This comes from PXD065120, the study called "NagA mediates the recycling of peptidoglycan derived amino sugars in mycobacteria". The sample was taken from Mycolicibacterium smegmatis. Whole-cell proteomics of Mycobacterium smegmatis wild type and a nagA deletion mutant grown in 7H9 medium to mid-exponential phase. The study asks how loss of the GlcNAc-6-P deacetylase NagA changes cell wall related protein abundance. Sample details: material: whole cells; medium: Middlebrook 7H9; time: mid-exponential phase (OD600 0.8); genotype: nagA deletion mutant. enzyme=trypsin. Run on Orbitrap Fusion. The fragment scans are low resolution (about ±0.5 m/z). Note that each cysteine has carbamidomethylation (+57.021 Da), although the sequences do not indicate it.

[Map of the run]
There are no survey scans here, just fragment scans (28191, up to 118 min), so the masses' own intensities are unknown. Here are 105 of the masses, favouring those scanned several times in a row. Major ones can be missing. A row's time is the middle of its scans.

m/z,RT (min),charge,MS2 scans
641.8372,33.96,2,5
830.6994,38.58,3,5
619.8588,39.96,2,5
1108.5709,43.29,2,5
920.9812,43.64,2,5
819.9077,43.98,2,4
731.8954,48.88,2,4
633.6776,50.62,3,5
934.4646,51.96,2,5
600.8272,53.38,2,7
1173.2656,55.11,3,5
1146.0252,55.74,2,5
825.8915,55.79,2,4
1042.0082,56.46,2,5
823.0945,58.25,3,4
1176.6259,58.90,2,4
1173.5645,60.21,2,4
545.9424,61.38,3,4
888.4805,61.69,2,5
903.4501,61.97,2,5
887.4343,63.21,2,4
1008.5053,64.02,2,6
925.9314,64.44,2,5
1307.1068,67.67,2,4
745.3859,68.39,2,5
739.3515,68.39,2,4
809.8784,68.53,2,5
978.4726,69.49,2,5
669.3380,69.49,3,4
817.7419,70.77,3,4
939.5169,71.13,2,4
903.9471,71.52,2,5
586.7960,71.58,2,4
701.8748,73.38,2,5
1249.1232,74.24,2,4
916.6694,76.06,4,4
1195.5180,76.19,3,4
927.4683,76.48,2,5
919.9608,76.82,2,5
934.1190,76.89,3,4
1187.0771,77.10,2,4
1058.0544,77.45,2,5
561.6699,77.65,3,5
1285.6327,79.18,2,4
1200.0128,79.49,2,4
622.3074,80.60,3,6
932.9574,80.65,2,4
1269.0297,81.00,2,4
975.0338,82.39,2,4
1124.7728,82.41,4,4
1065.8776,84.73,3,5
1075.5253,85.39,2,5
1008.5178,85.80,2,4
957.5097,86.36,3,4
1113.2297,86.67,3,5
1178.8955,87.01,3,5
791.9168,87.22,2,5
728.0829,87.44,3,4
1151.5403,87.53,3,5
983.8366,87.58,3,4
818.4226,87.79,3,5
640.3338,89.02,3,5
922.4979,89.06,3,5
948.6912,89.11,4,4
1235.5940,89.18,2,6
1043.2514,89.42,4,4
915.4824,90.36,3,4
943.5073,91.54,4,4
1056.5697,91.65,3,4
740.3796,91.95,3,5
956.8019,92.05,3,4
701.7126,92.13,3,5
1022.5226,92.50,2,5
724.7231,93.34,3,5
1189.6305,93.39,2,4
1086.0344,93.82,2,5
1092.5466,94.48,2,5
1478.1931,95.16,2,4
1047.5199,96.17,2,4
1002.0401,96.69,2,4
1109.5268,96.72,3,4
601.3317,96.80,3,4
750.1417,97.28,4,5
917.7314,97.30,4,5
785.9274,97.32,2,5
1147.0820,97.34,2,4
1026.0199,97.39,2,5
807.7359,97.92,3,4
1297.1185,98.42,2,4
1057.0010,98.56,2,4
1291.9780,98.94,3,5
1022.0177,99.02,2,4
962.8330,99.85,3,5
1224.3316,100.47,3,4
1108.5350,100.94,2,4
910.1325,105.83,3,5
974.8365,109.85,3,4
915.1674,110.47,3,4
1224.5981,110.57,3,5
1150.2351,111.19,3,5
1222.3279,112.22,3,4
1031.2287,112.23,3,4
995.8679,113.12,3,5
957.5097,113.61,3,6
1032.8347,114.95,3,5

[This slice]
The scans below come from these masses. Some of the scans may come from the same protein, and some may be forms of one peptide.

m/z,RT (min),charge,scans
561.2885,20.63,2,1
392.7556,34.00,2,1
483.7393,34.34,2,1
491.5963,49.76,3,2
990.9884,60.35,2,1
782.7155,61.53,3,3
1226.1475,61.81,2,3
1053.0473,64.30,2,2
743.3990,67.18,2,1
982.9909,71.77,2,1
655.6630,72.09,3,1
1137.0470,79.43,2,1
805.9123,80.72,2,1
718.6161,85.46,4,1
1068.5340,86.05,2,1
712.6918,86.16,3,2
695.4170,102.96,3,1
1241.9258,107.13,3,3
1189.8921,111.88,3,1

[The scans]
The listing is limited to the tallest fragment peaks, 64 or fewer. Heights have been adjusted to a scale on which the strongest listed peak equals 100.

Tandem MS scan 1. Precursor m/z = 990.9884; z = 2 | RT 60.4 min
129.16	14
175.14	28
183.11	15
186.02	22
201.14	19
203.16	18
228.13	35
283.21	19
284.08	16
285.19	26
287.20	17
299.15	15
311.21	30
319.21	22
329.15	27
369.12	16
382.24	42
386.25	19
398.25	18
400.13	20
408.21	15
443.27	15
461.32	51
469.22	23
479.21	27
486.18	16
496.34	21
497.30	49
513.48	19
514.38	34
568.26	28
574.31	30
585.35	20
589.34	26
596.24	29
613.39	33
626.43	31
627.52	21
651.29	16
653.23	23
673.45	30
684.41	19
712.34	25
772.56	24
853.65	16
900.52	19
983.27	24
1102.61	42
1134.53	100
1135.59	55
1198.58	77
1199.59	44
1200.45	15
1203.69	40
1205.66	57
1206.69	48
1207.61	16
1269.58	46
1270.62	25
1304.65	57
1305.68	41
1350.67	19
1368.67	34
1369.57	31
Suggested sequence: AGVTANVVAPGYIDTEM[Oxidation]TR
Estimated probability: 99%
Close rivals: nothing close
Protein: 3-oxoacyl-[acyl-carrier-protein] reductase MabA (mabA, P71534)
Fragment ions: 129.16 -> b2; 175.14 -> y1; 228.13 -> b3; 311.21 -> b4-H2O; 329.15 -> b4; 382.24 -> b5-H2O; 400.13 -> b5; 496.34 -> b6-H2O; 497.30 -> b6-NH3; 514.38 -> b6; 585.35 -> a7; 596.24 -> b7-NH3; 613.39 -> b7; 653.23 -> y5; 684.41 -> a8; 712.34 -> b8; 1198.58 -> y10; 1199.59 -> y10 13C; 1269.58 -> y11; 1270.62 -> y11 13C; 1350.67 -> y12-H2O; 1368.67 -> y12; 1369.57 -> y12 13C

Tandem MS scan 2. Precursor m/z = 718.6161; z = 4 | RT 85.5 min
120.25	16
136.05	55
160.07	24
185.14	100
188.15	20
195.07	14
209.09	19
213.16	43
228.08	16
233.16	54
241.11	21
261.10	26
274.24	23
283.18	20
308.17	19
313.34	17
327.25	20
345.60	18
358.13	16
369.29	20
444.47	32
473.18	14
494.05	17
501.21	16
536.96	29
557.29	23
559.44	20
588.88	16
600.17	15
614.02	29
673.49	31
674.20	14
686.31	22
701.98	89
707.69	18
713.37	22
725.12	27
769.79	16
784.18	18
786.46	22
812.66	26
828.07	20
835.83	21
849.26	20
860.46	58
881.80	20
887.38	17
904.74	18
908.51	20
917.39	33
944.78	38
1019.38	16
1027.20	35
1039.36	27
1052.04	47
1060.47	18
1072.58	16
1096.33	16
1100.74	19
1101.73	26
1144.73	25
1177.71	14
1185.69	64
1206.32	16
Suggested sequence: VIPGIYGHFAGGDANPEDNKFIDGLVR
Estimated probability: 99%
Close rivals: nothing close
Protein: Homoserine O-acetyltransferase (MSMEI_6590, I7GG46)
Fragment ions: 120.25 -> imm(F); 136.05 -> imm(Y); 185.14 -> a2; 213.16 -> b2; 274.24 -> y2; 369.29 -> y3-H2O; 444.47 -> y4; 559.44 -> y5; 588.88 -> y10^2+; 701.98 -> y12^2+; 784.18 -> b16^2+; 887.38 -> y25^3+; 944.78 -> y18^2+; 1027.20 -> b20^2+; 1100.74 -> b21^2+

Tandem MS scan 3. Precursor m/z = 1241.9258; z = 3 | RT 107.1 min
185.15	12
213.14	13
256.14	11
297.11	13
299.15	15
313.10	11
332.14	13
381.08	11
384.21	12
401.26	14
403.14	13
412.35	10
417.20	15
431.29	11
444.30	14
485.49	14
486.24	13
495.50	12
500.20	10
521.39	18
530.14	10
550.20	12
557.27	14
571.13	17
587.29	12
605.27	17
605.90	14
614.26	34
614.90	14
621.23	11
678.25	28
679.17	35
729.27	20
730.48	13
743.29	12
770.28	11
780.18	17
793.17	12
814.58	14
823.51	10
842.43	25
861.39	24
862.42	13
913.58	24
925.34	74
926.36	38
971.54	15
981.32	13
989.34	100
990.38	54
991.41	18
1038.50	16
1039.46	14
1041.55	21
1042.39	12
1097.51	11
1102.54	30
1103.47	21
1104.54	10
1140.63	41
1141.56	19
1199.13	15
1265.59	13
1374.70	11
Suggested sequence: RVGTAEEVAGAVSFLASEDASYIAGAVIPVDGGM[Oxidation]GM[Oxidation]GH
Estimated probability: 99%
Close rivals: nothing close
Protein: 3-oxoacyl-[acyl-carrier-protein] reductase MabA (mabA, P71534)
Fragment ions: 213.14 -> y2; 256.14 -> b2; 313.10 -> b3; 417.20 -> y4; 521.39 -> b11^2+; 614.26 -> b6 or b13^2+; 621.23 -> y6; 678.25 -> y7; 743.29 -> b7; 780.18 -> b16^2+; 793.17 -> y8; 823.51 -> b17^2+; 842.43 -> b8; 913.58 -> b9; 981.32 -> b20^2+; 989.34 -> y10; 990.38 -> y10 13C; 1041.55 -> b11; 1042.39 -> b11 13C; 1102.54 -> y11; 1103.47 -> y11 13C; 1140.63 -> b12; 1141.56 -> b12 13C; 1374.70 -> b14

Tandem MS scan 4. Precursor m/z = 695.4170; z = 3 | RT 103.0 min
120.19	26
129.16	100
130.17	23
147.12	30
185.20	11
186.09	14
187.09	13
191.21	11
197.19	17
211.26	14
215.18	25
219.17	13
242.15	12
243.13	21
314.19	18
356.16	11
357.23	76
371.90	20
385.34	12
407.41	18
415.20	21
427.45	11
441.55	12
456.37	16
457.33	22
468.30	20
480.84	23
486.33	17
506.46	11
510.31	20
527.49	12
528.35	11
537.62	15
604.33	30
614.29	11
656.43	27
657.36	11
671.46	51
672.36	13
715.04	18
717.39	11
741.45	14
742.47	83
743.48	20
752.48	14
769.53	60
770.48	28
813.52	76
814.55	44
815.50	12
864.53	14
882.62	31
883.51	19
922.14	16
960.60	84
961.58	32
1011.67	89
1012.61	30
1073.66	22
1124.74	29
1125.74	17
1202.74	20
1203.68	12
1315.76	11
Suggested sequence: KLTLAEILEIFAAGKEPLK
Estimated probability: 99%
Close rivals: nothing close
Protein: Cyclopropane fatty-acyl-phospholipid synthase (MSMEI_6119, I7FML1)
Fragment ions: 120.19 -> imm(F); 129.16 -> y1-H2O; 147.12 -> y1; 242.15 -> b2 or y2-H2O; 357.23 -> y3; 371.90 -> y7^2+; 385.34 -> b7^2+; 407.41 -> y8^2+; 456.37 -> b4; 468.30 -> y4-H2O; 480.84 -> y9^2+; 486.33 -> y4; 506.46 -> b9^2+; 527.49 -> b5; 537.62 -> y10^2+; 614.29 -> y5; 656.43 -> b6; 657.36 -> b6 13C; 671.46 -> y6; 672.36 -> y6 13C; 715.04 -> y13^2+; 742.47 -> y7; 743.48 -> y7 13C; 752.48 -> b7-NH3; 769.53 -> b7; 770.48 -> b7 13C; 813.52 -> y8; 814.55 -> y8 13C; 864.53 -> b16^2+ or b8-H2O; 882.62 -> b8; 883.51 -> b8 13C; 922.14 -> y17^2+; 960.60 -> y9; 961.58 -> y9 13C; 1011.67 -> b9; 1012.61 -> b9 13C; 1073.66 -> y10; 1124.74 -> b10; 1125.74 -> b10 13C; 1202.74 -> y11; 1203.68 -> y11 13C; 1315.76 -> y12

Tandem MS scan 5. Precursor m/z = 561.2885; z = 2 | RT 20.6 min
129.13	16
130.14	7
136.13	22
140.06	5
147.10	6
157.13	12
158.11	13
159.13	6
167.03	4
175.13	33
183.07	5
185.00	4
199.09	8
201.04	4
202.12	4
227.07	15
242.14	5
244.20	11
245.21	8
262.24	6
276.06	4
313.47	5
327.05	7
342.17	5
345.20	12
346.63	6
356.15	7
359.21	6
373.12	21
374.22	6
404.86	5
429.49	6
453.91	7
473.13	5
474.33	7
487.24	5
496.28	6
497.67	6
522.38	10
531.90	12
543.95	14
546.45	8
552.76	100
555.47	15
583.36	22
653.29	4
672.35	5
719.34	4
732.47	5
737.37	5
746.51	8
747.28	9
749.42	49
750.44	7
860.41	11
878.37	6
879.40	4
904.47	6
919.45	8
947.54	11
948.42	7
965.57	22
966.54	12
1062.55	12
Suggested sequence: RSGVSEPFSR
Estimated probability: 98%
Close rivals: nothing close
Protein: Transcriptional repressor NrdR (nrdR, A0QVY8)
Fragment ions: 129.13 -> a1; 157.13 -> y1-H2O; 158.11 -> y1-NH3; 175.13 -> y1; 227.07 -> b2-NH3; 244.20 -> b2; 262.24 -> y2; 487.24 -> b5; 552.76 -> prec-H2O^2+; 860.41 -> b8; 947.54 -> b9; 965.57 -> y9; 966.54 -> y9 13C

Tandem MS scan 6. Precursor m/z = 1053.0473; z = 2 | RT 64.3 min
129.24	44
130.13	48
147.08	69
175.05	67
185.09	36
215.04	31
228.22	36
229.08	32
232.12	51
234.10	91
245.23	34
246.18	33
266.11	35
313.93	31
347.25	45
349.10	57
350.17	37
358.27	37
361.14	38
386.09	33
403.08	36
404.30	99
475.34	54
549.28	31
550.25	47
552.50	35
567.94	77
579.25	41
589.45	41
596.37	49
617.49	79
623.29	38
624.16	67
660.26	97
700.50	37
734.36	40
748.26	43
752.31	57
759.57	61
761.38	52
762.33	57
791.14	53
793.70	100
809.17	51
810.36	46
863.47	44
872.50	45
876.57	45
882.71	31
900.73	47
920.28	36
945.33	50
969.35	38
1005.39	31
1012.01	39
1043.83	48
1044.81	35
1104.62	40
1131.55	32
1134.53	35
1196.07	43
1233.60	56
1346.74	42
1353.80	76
Suggested sequence: EVEEHQGPVEVLVANAGISK
Estimated probability: 99%
Close rivals: nothing close
Protein: 3-oxoacyl-[acyl-carrier-protein] reductase MabA (mabA, P71534)
Fragment ions: 147.08 -> y1; 234.10 -> y2; 347.25 -> y3; 358.27 -> b3; 404.30 -> y4; 475.34 -> y5; 589.45 -> y6; 624.16 -> b5; 660.26 -> y7; 734.36 -> b6-H2O; 752.31 -> b6; 759.57 -> y8; 809.17 -> b7; 872.50 -> y9; 1005.39 -> b9; 1043.83 -> prec-H2O^2+; 1134.53 -> b10; 1233.60 -> b11; 1346.74 -> b12; 1353.80 -> y14

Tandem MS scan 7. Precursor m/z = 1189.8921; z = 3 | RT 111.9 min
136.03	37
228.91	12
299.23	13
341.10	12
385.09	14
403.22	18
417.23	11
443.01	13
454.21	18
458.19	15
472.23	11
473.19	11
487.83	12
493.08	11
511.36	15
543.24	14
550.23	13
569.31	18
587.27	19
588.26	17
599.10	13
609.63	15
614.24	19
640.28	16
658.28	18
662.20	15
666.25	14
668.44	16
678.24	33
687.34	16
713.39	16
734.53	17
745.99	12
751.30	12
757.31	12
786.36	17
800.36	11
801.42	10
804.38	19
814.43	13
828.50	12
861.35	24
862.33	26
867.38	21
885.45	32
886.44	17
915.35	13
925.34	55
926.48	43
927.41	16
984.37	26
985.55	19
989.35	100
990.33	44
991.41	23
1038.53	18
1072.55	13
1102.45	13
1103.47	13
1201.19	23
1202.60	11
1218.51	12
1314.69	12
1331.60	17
Relative to scan 3, this peptide measures about 156.10 Da lighter. Shared peaks include scan 3's y4, y7, y10 and y11. Moved by the same mass: scan 3's b7 to 587.27 (b6 here), b11 to 885.45 (b10 here), b12 to 984.37 (b11 here), b14 to 1218.51 (b13 here).
Suggested sequence: VGTAEEVAGAVSFLASEDASYIAGAVIPVDGGM[Oxidation]GM[Oxidation]GH
Estimated probability: 90%
Close rivals: nothing close
Protein: 3-oxoacyl-[acyl-carrier-protein] reductase MabA (mabA, P71534)
Fragment ions: 136.03 -> imm(Y); 417.23 -> y4; 458.19 -> b5; 569.31 -> b6-H2O; 587.27 -> b6; 678.24 -> y7; 757.31 -> b8 or y16^2+; 786.36 -> a9; 814.43 -> b9; 867.38 -> b10-H2O or b18^2+; 885.45 -> b10; 886.44 -> b10 13C; 984.37 -> b11; 985.55 -> b11 13C; 989.35 -> y10; 990.33 -> y10 13C; 1102.45 -> y11; 1218.51 -> b13; 1331.60 -> b14

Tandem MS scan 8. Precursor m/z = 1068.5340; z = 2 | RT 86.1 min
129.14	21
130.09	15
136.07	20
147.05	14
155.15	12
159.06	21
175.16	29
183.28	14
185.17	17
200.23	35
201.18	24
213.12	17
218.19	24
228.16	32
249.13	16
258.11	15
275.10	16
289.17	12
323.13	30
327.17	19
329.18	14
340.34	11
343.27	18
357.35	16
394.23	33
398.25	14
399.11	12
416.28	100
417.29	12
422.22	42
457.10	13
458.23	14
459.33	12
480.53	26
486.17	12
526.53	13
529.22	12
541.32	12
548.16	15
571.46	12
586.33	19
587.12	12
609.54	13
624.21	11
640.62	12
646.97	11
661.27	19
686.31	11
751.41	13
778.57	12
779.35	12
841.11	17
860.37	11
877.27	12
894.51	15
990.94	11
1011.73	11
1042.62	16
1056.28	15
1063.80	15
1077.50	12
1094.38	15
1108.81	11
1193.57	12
Suggested sequence: NLVEHWDEAVEEVGLPTAK
Estimated probability: 99%
Close rivals: nothing close
Protein: Cyclopropane fatty-acyl-phospholipid synthase (MSMEI_6119, I7FML1)
Fragment ions: 129.14 -> y1-H2O; 147.05 -> y1; 159.06 -> imm(W); 200.23 -> a2; 218.19 -> y2; 228.16 -> b2; 327.17 -> b3; 398.25 -> y4-H2O; 416.28 -> y4; 417.29 -> y4 13C; 529.22 -> y5; 586.33 -> y6; 751.41 -> a6; 841.11 -> y15^2+; 894.51 -> b7; 1011.73 -> y18^2+; 1042.62 -> y10; 1077.50 -> b9-NH3; 1094.38 -> b9; 1193.57 -> b10

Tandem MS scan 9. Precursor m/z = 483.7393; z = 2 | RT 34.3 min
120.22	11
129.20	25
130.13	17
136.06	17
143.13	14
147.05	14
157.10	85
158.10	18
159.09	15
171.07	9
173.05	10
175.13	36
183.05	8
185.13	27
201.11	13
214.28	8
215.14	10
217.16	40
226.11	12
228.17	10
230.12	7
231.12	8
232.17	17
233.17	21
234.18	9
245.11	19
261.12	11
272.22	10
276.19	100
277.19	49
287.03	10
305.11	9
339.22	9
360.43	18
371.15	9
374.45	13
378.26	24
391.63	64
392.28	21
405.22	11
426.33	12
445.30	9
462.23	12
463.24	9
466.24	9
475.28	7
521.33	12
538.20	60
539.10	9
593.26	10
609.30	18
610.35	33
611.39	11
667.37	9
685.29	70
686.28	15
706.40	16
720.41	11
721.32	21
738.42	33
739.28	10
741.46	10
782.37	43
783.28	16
Suggested sequence: ALPFCGSSK
Estimated probability: 99%
Close rivals: nothing close
Protein: Homoserine O-acetyltransferase (MSMEI_6590, I7GG46)
Fragment ions: 120.22 -> imm(F); 147.05 -> y1; 157.10 -> a2; 185.13 -> b2; 217.16 -> y2-NH3; 234.18 -> y2; 378.26 -> y4; 391.63 -> y7^2+; 538.20 -> y5; 539.10 -> y5 13C; 685.29 -> y6; 686.28 -> y6 13C; 782.37 -> y7; 783.28 -> y7 13C

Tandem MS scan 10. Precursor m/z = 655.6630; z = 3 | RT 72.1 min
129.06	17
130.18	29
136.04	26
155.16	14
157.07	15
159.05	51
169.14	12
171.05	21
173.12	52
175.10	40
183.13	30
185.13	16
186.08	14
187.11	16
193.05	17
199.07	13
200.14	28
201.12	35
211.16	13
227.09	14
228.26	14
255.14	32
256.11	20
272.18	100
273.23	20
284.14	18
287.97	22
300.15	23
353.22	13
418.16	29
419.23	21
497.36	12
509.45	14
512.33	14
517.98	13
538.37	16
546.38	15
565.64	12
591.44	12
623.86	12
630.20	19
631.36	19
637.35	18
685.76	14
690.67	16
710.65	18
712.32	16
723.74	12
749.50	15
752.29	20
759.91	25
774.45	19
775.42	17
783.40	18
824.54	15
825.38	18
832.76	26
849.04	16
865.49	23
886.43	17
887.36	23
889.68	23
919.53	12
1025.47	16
Relative to scan 1, the neutral mass is about 16.00 Da lighter. The peaks in common include scan 1's b2, b8 and y1. Moved by the same mass: that scan's y5 to 637.35.
Suggested sequence: AGVTANVVAPGYIDTEMTR
Estimated probability: 90%
Close rivals: nothing close
Protein: 3-oxoacyl-[acyl-carrier-protein] reductase MabA (mabA, P71534)
Fragment ions: 129.06 -> b2; 136.04 -> imm(Y); 157.07 -> y1-H2O; 175.10 -> y1; 200.14 -> a3; 637.35 -> y5; 712.32 -> b8; 752.29 -> y6; 783.40 -> b9 or y14^2+; 865.49 -> y7

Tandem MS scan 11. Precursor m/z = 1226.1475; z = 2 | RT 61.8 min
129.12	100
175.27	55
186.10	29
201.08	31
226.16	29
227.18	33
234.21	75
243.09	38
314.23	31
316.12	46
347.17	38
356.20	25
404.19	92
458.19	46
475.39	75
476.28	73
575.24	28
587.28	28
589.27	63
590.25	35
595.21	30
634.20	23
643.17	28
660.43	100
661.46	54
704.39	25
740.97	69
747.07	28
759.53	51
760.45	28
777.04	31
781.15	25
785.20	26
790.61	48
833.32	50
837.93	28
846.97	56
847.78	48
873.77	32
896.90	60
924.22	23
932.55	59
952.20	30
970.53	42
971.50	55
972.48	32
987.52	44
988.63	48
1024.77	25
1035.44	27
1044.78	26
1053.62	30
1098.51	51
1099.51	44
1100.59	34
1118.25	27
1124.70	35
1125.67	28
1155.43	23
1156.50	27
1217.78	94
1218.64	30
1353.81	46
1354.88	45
Against scan 6, this peptide measures about 346.20 Da heavier. The peaks in common include scan 6's y2, y4, y5, y6, y7, y8 and y14. Shifted by that mass: scan 6's b3 to 704.39 (b6 here), b5 to 970.53 (b8 here), b6 to 1098.51 (b9 here), b7 to 1155.43 (b10 here).
Suggested sequence: AFKEVEEHQGPVEVLVANAGISK
Estimated probability: 99%
Close rivals: nothing close
Protein: 3-oxoacyl-[acyl-carrier-protein] reductase MabA (mabA, P71534)
Fragment ions: 129.12 -> y1-H2O; 201.08 -> b2-H2O; 234.21 -> y2; 347.17 -> y3 or b3; 404.19 -> y4; 475.39 -> y5; 575.24 -> b5; 589.27 -> y6; 660.43 -> y7; 661.46 -> y7 13C; 704.39 -> b6; 759.53 -> y8; 760.45 -> y8 13C; 790.61 -> b14^2+; 833.32 -> b7; 970.53 -> b8; 971.50 -> y10; 972.48 -> y10 13C; 988.63 -> y19^2+; 1024.77 -> b19^2+; 1098.51 -> b9; 1099.51 -> b9 13C; 1155.43 -> b10; 1353.81 -> y14; 1354.88 -> y14 13C

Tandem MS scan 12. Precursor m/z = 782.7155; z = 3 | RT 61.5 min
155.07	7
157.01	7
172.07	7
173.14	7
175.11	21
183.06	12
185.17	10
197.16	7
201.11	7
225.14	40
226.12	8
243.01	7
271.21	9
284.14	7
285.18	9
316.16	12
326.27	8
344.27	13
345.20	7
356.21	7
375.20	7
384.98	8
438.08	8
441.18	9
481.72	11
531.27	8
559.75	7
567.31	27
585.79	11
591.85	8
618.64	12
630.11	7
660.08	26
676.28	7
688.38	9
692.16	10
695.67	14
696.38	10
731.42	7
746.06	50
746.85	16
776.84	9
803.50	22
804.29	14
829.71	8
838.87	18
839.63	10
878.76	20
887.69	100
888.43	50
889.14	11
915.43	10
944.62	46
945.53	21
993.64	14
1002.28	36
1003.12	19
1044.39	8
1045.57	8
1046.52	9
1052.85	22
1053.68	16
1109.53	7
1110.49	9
Suggested sequence: [Acetyl]-TVTDNPADTAGEATAGRPAFVSR
Estimated probability: 99%
Close rivals: nothing close
Protein: 3-oxoacyl-[acyl-carrier-protein] reductase MabA (mabA, P71534)
Fragment ions: 175.11 -> y1; 225.14 -> b2-H2O; 243.01 -> b2; 316.16 -> a3; 326.27 -> b3-H2O; 344.27 -> b3; 441.18 -> b4-H2O; 531.27 -> y10^2+; 559.75 -> y17^3+; 567.31 -> y11^2+; 630.11 -> y19^3+; 660.08 -> y13^2+; 676.28 -> y6; 695.67 -> y14^2+; 746.06 -> y15^2+; 776.84 -> prec-H2O^3+; 803.50 -> y16^2+; 838.87 -> y17^2+; 887.69 -> y18^2+; 944.62 -> y19^2+; 993.64 -> b20^2+; 1002.28 -> y20^2+; 1052.85 -> y21^2+

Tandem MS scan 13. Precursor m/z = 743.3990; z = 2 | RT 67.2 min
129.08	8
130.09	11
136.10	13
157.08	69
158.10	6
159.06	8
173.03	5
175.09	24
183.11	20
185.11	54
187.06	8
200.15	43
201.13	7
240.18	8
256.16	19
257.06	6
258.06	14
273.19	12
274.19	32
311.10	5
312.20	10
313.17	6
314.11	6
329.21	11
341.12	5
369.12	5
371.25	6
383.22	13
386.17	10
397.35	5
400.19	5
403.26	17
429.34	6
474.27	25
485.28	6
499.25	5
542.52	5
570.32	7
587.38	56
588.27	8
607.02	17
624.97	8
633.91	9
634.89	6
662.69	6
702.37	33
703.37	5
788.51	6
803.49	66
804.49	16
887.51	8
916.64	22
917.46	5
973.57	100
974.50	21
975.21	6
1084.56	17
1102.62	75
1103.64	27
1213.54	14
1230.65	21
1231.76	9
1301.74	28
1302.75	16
Suggested sequence: AIAQEGLTDLAEVR
Estimated probability: 99%
Close rivals: nothing close
Protein: Cyclopropane fatty-acyl-phospholipid synthase (MSMEI_6119, I7FML1)
Fragment ions: 157.08 -> a2; 175.09 -> y1; 185.11 -> b2; 256.16 -> b3; 274.19 -> y2; 386.17 -> y3-NH3; 403.26 -> y3; 474.27 -> y4; 485.28 -> a5; 587.38 -> y5; 588.27 -> y5 13C; 607.02 -> y11-H2O^2+; 702.37 -> y6; 703.37 -> y6 13C; 803.49 -> y7; 804.49 -> y7 13C; 916.64 -> y8; 917.46 -> y8 13C; 973.57 -> y9; 974.50 -> y9 13C; 1084.56 -> y10-H2O; 1102.62 -> y10; 1103.64 -> y10 13C; 1213.54 -> y11-NH3; 1230.65 -> y11; 1231.76 -> y11 13C; 1301.74 -> y12; 1302.75 -> y12 13C

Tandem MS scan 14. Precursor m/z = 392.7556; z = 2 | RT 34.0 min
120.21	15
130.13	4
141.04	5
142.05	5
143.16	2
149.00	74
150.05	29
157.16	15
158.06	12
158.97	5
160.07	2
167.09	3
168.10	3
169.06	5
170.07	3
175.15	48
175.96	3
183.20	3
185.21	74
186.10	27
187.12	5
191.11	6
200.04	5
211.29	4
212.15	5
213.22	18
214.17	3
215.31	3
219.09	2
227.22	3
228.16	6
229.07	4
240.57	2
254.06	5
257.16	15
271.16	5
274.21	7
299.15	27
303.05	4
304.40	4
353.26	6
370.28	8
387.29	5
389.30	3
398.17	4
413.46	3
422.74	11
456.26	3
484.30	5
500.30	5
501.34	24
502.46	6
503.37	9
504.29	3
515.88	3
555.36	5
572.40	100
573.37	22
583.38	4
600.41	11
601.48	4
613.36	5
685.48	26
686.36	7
Suggested sequence: VLANIVR
Estimated probability: 99%
Close rivals: nothing close
Protein: Cyclopropane fatty-acyl-phospholipid synthase (MSMEI_6119, I7FML1)
Fragment ions: 157.16 -> y1-H2O; 175.15 -> y1; 185.21 -> a2; 213.22 -> b2; 257.16 -> y2-NH3; 274.21 -> y2; 387.29 -> y3; 484.30 -> y4-NH3; 501.34 -> y4; 502.46 -> y4 13C; 555.36 -> y5-NH3; 572.40 -> y5; 573.37 -> y5 13C; 685.48 -> y6; 686.36 -> y6 13C

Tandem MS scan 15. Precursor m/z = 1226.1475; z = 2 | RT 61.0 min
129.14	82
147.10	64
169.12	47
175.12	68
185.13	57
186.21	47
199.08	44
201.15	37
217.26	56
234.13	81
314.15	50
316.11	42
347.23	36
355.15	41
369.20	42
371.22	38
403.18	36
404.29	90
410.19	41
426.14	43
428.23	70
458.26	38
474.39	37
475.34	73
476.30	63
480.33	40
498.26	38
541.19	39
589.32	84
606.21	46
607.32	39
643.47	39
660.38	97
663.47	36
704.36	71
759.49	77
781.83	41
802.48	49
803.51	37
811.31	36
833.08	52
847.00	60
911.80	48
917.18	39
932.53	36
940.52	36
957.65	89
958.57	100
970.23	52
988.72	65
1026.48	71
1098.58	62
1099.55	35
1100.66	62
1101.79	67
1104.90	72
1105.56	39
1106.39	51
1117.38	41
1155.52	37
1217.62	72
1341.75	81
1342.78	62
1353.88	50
Same precursor as scan 11. The peaks in common include that scan's y2, y4, y5, y6, y7, y8, y14 and y19^2+.
Suggested sequence: AFKEVEEHQGPVEVLVANAGISK
Estimated probability: 99%
Close rivals: nothing close
Protein: 3-oxoacyl-[acyl-carrier-protein] reductase MabA (mabA, P71534)
Fragment ions: 129.14 -> y1-H2O; 147.10 -> y1; 201.15 -> b2-H2O; 234.13 -> y2; 347.23 -> y3 or b3; 404.29 -> y4; 475.34 -> y5; 589.32 -> y6; 660.38 -> y7; 704.36 -> b6; 759.49 -> y8; 988.72 -> y19^2+; 1098.58 -> b9; 1099.55 -> b9 13C; 1100.66 -> y11; 1155.52 -> b10; 1353.88 -> y14

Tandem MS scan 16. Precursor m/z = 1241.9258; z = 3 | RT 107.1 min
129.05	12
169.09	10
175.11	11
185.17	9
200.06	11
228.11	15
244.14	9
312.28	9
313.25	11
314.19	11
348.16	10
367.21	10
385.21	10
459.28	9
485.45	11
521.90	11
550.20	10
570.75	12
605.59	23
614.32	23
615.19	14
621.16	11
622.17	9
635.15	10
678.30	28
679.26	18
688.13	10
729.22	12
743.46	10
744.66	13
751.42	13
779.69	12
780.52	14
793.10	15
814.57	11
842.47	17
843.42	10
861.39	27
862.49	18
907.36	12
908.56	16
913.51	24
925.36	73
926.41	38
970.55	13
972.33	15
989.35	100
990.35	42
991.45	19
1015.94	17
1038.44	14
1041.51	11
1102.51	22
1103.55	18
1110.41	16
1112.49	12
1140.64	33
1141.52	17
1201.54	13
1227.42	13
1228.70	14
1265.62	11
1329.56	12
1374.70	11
The same precursor as scan 3 and at about the same time. Recurring here: scan 3's b9, b11, b12, b14, y6, y7, y10 and y11.
Suggested sequence: RVGTAEEVAGAVSFLASEDASYIAGAVIPVDGGM[Oxidation]GM[Oxidation]GH
Estimated probability: 99%
Close rivals: nothing close
Protein: 3-oxoacyl-[acyl-carrier-protein] reductase MabA (mabA, P71534)
Fragment ions: 129.05 -> a1 or b2^2+; 313.25 -> b3; 570.75 -> b12^2+; 614.32 -> b6; 621.16 -> y6; 678.30 -> y7; 688.13 -> b14^2+; 743.46 -> b7; 744.66 -> b15^2+; 842.47 -> b8; 843.42 -> b8 13C; 913.51 -> b9; 970.55 -> b10; 989.35 -> y10; 990.35 -> y10 13C; 1041.51 -> b11; 1102.51 -> y11; 1103.55 -> y11 13C; 1140.64 -> b12; 1141.52 -> b12 13C; 1201.54 -> y12; 1329.56 -> y14; 1374.70 -> b14

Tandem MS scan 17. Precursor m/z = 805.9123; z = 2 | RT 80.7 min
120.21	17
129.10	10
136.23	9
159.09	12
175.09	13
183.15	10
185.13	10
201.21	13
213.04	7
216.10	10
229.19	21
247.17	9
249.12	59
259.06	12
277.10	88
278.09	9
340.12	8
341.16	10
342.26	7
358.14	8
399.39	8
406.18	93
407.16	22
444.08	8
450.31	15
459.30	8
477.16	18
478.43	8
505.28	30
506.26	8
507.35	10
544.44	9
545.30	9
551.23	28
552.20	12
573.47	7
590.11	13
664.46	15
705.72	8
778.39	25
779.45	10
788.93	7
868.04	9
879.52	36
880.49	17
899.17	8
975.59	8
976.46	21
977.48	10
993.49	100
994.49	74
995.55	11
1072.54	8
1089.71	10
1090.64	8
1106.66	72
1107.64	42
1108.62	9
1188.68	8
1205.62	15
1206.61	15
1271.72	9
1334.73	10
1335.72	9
Suggested sequence: FEEVINTNLTGAFR
Estimated probability: 99%
Close rivals: nothing close
Protein: 3-oxoacyl-[acyl-carrier-protein] reductase MabA (mabA, P71534)
Fragment ions: 175.09 -> y1; 249.12 -> a2; 259.06 -> b2-H2O; 277.10 -> b2; 406.18 -> b3; 407.16 -> b3 13C; 450.31 -> y4; 477.16 -> a4; 505.28 -> b4; 506.26 -> b4 13C; 551.23 -> y5; 552.20 -> y5 13C; 664.46 -> y6; 778.39 -> y7; 779.45 -> y7 13C; 879.52 -> y8; 880.49 -> y8 13C; 976.46 -> y9-NH3; 977.48 -> y9-NH3 13C; 993.49 -> y9; 994.49 -> y9 13C; 1106.66 -> y10; 1107.64 -> y10 13C; 1188.68 -> y11-NH3; 1205.62 -> y11; 1271.72 -> b12-H2O; 1334.73 -> y12; 1335.72 -> y12 13C

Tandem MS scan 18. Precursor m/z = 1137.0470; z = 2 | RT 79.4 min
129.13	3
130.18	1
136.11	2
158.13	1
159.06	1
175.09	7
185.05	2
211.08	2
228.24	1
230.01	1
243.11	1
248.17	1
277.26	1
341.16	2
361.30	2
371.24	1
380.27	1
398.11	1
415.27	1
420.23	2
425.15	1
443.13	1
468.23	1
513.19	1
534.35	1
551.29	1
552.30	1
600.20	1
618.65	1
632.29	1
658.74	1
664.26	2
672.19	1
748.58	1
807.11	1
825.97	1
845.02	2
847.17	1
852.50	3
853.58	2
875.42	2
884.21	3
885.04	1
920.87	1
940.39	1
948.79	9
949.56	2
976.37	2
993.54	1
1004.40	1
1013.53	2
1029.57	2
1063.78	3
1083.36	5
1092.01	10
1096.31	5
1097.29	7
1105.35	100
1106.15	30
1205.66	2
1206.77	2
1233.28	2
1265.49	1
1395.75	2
Suggested sequence: M[Oxidation]TEERFEEVINTNLTGAFR
Estimated probability: 99%
Close rivals: nothing close
Protein: 3-oxoacyl-[acyl-carrier-protein] reductase MabA (mabA, P71534)
Fragment ions: 175.09 -> y1; 884.21 -> y15^2+; 948.79 -> y16^2+; 1063.78 -> y18^2+

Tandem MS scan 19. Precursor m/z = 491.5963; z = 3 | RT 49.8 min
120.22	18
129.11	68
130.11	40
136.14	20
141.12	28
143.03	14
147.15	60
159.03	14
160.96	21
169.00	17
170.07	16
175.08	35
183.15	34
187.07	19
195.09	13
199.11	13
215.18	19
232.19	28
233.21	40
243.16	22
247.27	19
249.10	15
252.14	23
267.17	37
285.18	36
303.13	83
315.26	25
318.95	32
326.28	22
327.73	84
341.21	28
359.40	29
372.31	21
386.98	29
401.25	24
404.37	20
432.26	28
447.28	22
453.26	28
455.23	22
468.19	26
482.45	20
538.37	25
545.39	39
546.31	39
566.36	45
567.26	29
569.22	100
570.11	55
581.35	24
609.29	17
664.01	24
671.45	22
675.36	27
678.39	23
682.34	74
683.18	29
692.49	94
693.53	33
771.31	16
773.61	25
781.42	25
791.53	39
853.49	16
Suggested sequence: TSEHNIVFLEGVK
Estimated probability: 99%
Close rivals: nothing close
Protein: Homoserine O-acetyltransferase (MSMEI_6590, I7GG46)
Fragment ions: 120.22 -> imm(F); 129.11 -> y1-H2O; 147.15 -> y1; 285.18 -> y3-H2O or b5^2+; 303.13 -> y3; 432.26 -> y4; 453.26 -> y8^2+; 455.23 -> b4; 545.39 -> y5; 569.22 -> b5; 664.01 -> b12^2+; 675.36 -> y6-NH3; 682.34 -> b6; 683.18 -> b6 13C; 692.49 -> y6; 693.53 -> y6 13C; 781.42 -> b7; 791.53 -> y7

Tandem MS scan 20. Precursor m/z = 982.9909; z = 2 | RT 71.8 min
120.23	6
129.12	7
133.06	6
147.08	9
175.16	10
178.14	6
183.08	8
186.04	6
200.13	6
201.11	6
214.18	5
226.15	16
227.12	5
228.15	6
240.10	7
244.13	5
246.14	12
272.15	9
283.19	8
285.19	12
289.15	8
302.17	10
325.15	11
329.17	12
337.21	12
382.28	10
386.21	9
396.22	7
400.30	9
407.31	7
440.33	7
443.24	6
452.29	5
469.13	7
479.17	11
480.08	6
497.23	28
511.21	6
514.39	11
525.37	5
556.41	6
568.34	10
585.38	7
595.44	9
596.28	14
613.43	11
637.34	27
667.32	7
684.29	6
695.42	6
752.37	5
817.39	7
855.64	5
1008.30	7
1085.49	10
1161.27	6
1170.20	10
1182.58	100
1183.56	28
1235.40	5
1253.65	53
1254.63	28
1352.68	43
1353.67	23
Same neutral mass as scan 10, at another charge and at about the same time. The peaks in common include scan 10's b2, y1, y5 and y6.
Suggested sequence: AGVTANVVAPGYIDTEMTR
Estimated probability: 99%
Close rivals: nothing close
Protein: 3-oxoacyl-[acyl-carrier-protein] reductase MabA (mabA, P71534)
Fragment ions: 129.12 -> b2; 175.16 -> y1; 200.13 -> a3; 228.15 -> b3; 329.17 -> b4; 382.28 -> b5-H2O; 400.30 -> b5; 407.31 -> y3; 497.23 -> b6-NH3; 514.39 -> b6; 585.38 -> a7; 595.44 -> b7-H2O; 596.28 -> b7-NH3; 613.43 -> b7; 637.34 -> y5; 695.42 -> b8-NH3; 752.37 -> y6; 1085.49 -> y9; 1182.58 -> y10; 1183.56 -> y10 13C; 1253.65 -> y11; 1254.63 -> y11 13C; 1352.68 -> y12; 1353.67 -> y12 13C

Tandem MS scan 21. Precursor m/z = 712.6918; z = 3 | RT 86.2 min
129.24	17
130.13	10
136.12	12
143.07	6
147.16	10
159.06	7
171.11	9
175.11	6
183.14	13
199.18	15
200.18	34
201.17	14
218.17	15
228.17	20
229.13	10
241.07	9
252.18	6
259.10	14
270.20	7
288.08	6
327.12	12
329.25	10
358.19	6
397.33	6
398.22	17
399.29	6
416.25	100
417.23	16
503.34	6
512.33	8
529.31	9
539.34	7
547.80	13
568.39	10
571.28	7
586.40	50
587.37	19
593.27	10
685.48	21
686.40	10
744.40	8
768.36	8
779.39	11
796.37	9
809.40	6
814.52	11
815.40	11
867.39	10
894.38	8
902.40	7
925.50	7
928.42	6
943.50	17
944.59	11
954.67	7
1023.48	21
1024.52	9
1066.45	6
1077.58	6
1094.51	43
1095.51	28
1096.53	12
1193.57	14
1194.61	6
Same neutral mass as scan 8, in a different charge state and at about the same time. Shared peaks include scan 8's b7, b9, b10, y1, y2, y4, y5 and y6.
Suggested sequence: NLVEHWDEAVEEVGLPTAK
Estimated probability: 99%
Close rivals: nothing close
Protein: Cyclopropane fatty-acyl-phospholipid synthase (MSMEI_6119, I7FML1)
Fragment ions: 147.16 -> y1; 159.06 -> imm(W); 200.18 -> a2 or y2-H2O; 218.17 -> y2; 228.17 -> b2; 327.12 -> b3; 398.22 -> y4-H2O; 416.25 -> y4; 417.23 -> y4 13C; 512.33 -> y5-NH3 or b8^2+; 529.31 -> y5; 547.80 -> b9^2+; 568.39 -> y6-H2O; 586.40 -> y6; 587.37 -> y6 13C; 593.27 -> b5; 685.48 -> y7; 686.40 -> y7 13C; 779.39 -> b6; 814.52 -> y8; 894.38 -> b7; 925.50 -> y9-H2O; 943.50 -> y9; 944.59 -> y9 13C; 1023.48 -> b8; 1024.52 -> b8 13C; 1077.58 -> b9-NH3; 1094.51 -> b9; 1095.51 -> b9 13C; 1193.57 -> b10; 1194.61 -> b10 13C

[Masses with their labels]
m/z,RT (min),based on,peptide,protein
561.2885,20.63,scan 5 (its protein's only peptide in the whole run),RSGVSEPFSR,nrdR (rests on one peptide)
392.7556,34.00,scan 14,VLANIVR,Cyclopropane fatty-acyl-phospholipid synthase (I7FML1)
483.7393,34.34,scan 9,ALPFCGSSK,Homoserine O-acetyltransferase (I7GG46)
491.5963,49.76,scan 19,TSEHNIVFLEGVK,Homoserine O-acetyltransferase (I7GG46)
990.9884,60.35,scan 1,AGVTANVVAPGYIDTEM[Oxidation]TR,mabA
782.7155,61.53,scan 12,[Acetyl]-TVTDNPADTAGEATAGRPAFVSR,mabA
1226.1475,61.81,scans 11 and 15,AFKEVEEHQGPVEVLVANAGISK,mabA
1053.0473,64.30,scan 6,EVEEHQGPVEVLVANAGISK,mabA
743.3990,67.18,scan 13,AIAQEGLTDLAEVR,Cyclopropane fatty-acyl-phospholipid synthase (I7FML1)
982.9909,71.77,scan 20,AGVTANVVAPGYIDTEMTR,mabA
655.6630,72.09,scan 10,AGVTANVVAPGYIDTEMTR,mabA
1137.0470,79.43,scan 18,M[Oxidation]TEERFEEVINTNLTGAFR,mabA
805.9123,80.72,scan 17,FEEVINTNLTGAFR,mabA
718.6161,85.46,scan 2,VIPGIYGHFAGGDANPEDNKFIDGLVR,Homoserine O-acetyltransferase (I7GG46)
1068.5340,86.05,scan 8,NLVEHWDEAVEEVGLPTAK,Cyclopropane fatty-acyl-phospholipid synthase (I7FML1)
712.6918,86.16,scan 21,NLVEHWDEAVEEVGLPTAK,Cyclopropane fatty-acyl-phospholipid synthase (I7FML1)
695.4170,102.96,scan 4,KLTLAEILEIFAAGKEPLK,Cyclopropane fatty-acyl-phospholipid synthase (I7FML1)
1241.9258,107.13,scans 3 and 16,RVGTAEEVAGAVSFLASEDASYIAGAVIPVDGGM[Oxidation]GM[Oxidation]GH,mabA
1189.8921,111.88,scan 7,VGTAEEVAGAVSFLASEDASYIAGAVIPVDGGM[Oxidation]GM[Oxidation]GH,mabA

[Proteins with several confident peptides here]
- Scans 1, 3, 6, 7, 10, 11, 12, 15, 16, 17, 18 and 20: 8 peptides of 3-oxoacyl-[acyl-carrier-protein] reductase MabA (mabA, P71534). These scans cover residues 2-24, 79-101, 108-126, 182-200 and 218-255 of its 255 residues.
- Scans 2, 9 and 19: 3 peptides of Homoserine O-acetyltransferase (MSMEI_6590, I7GG46). These scans cover residues 171-192 and 330-356 of its 361 residues.
- Scans 4, 8, 13, 14 and 21: 4 peptides of Cyclopropane fatty-acyl-phospholipid synthase (MSMEI_6119, I7FML1). These scans cover residues 15-33, 110-116, 248-261 and 374-392 of its 437 residues.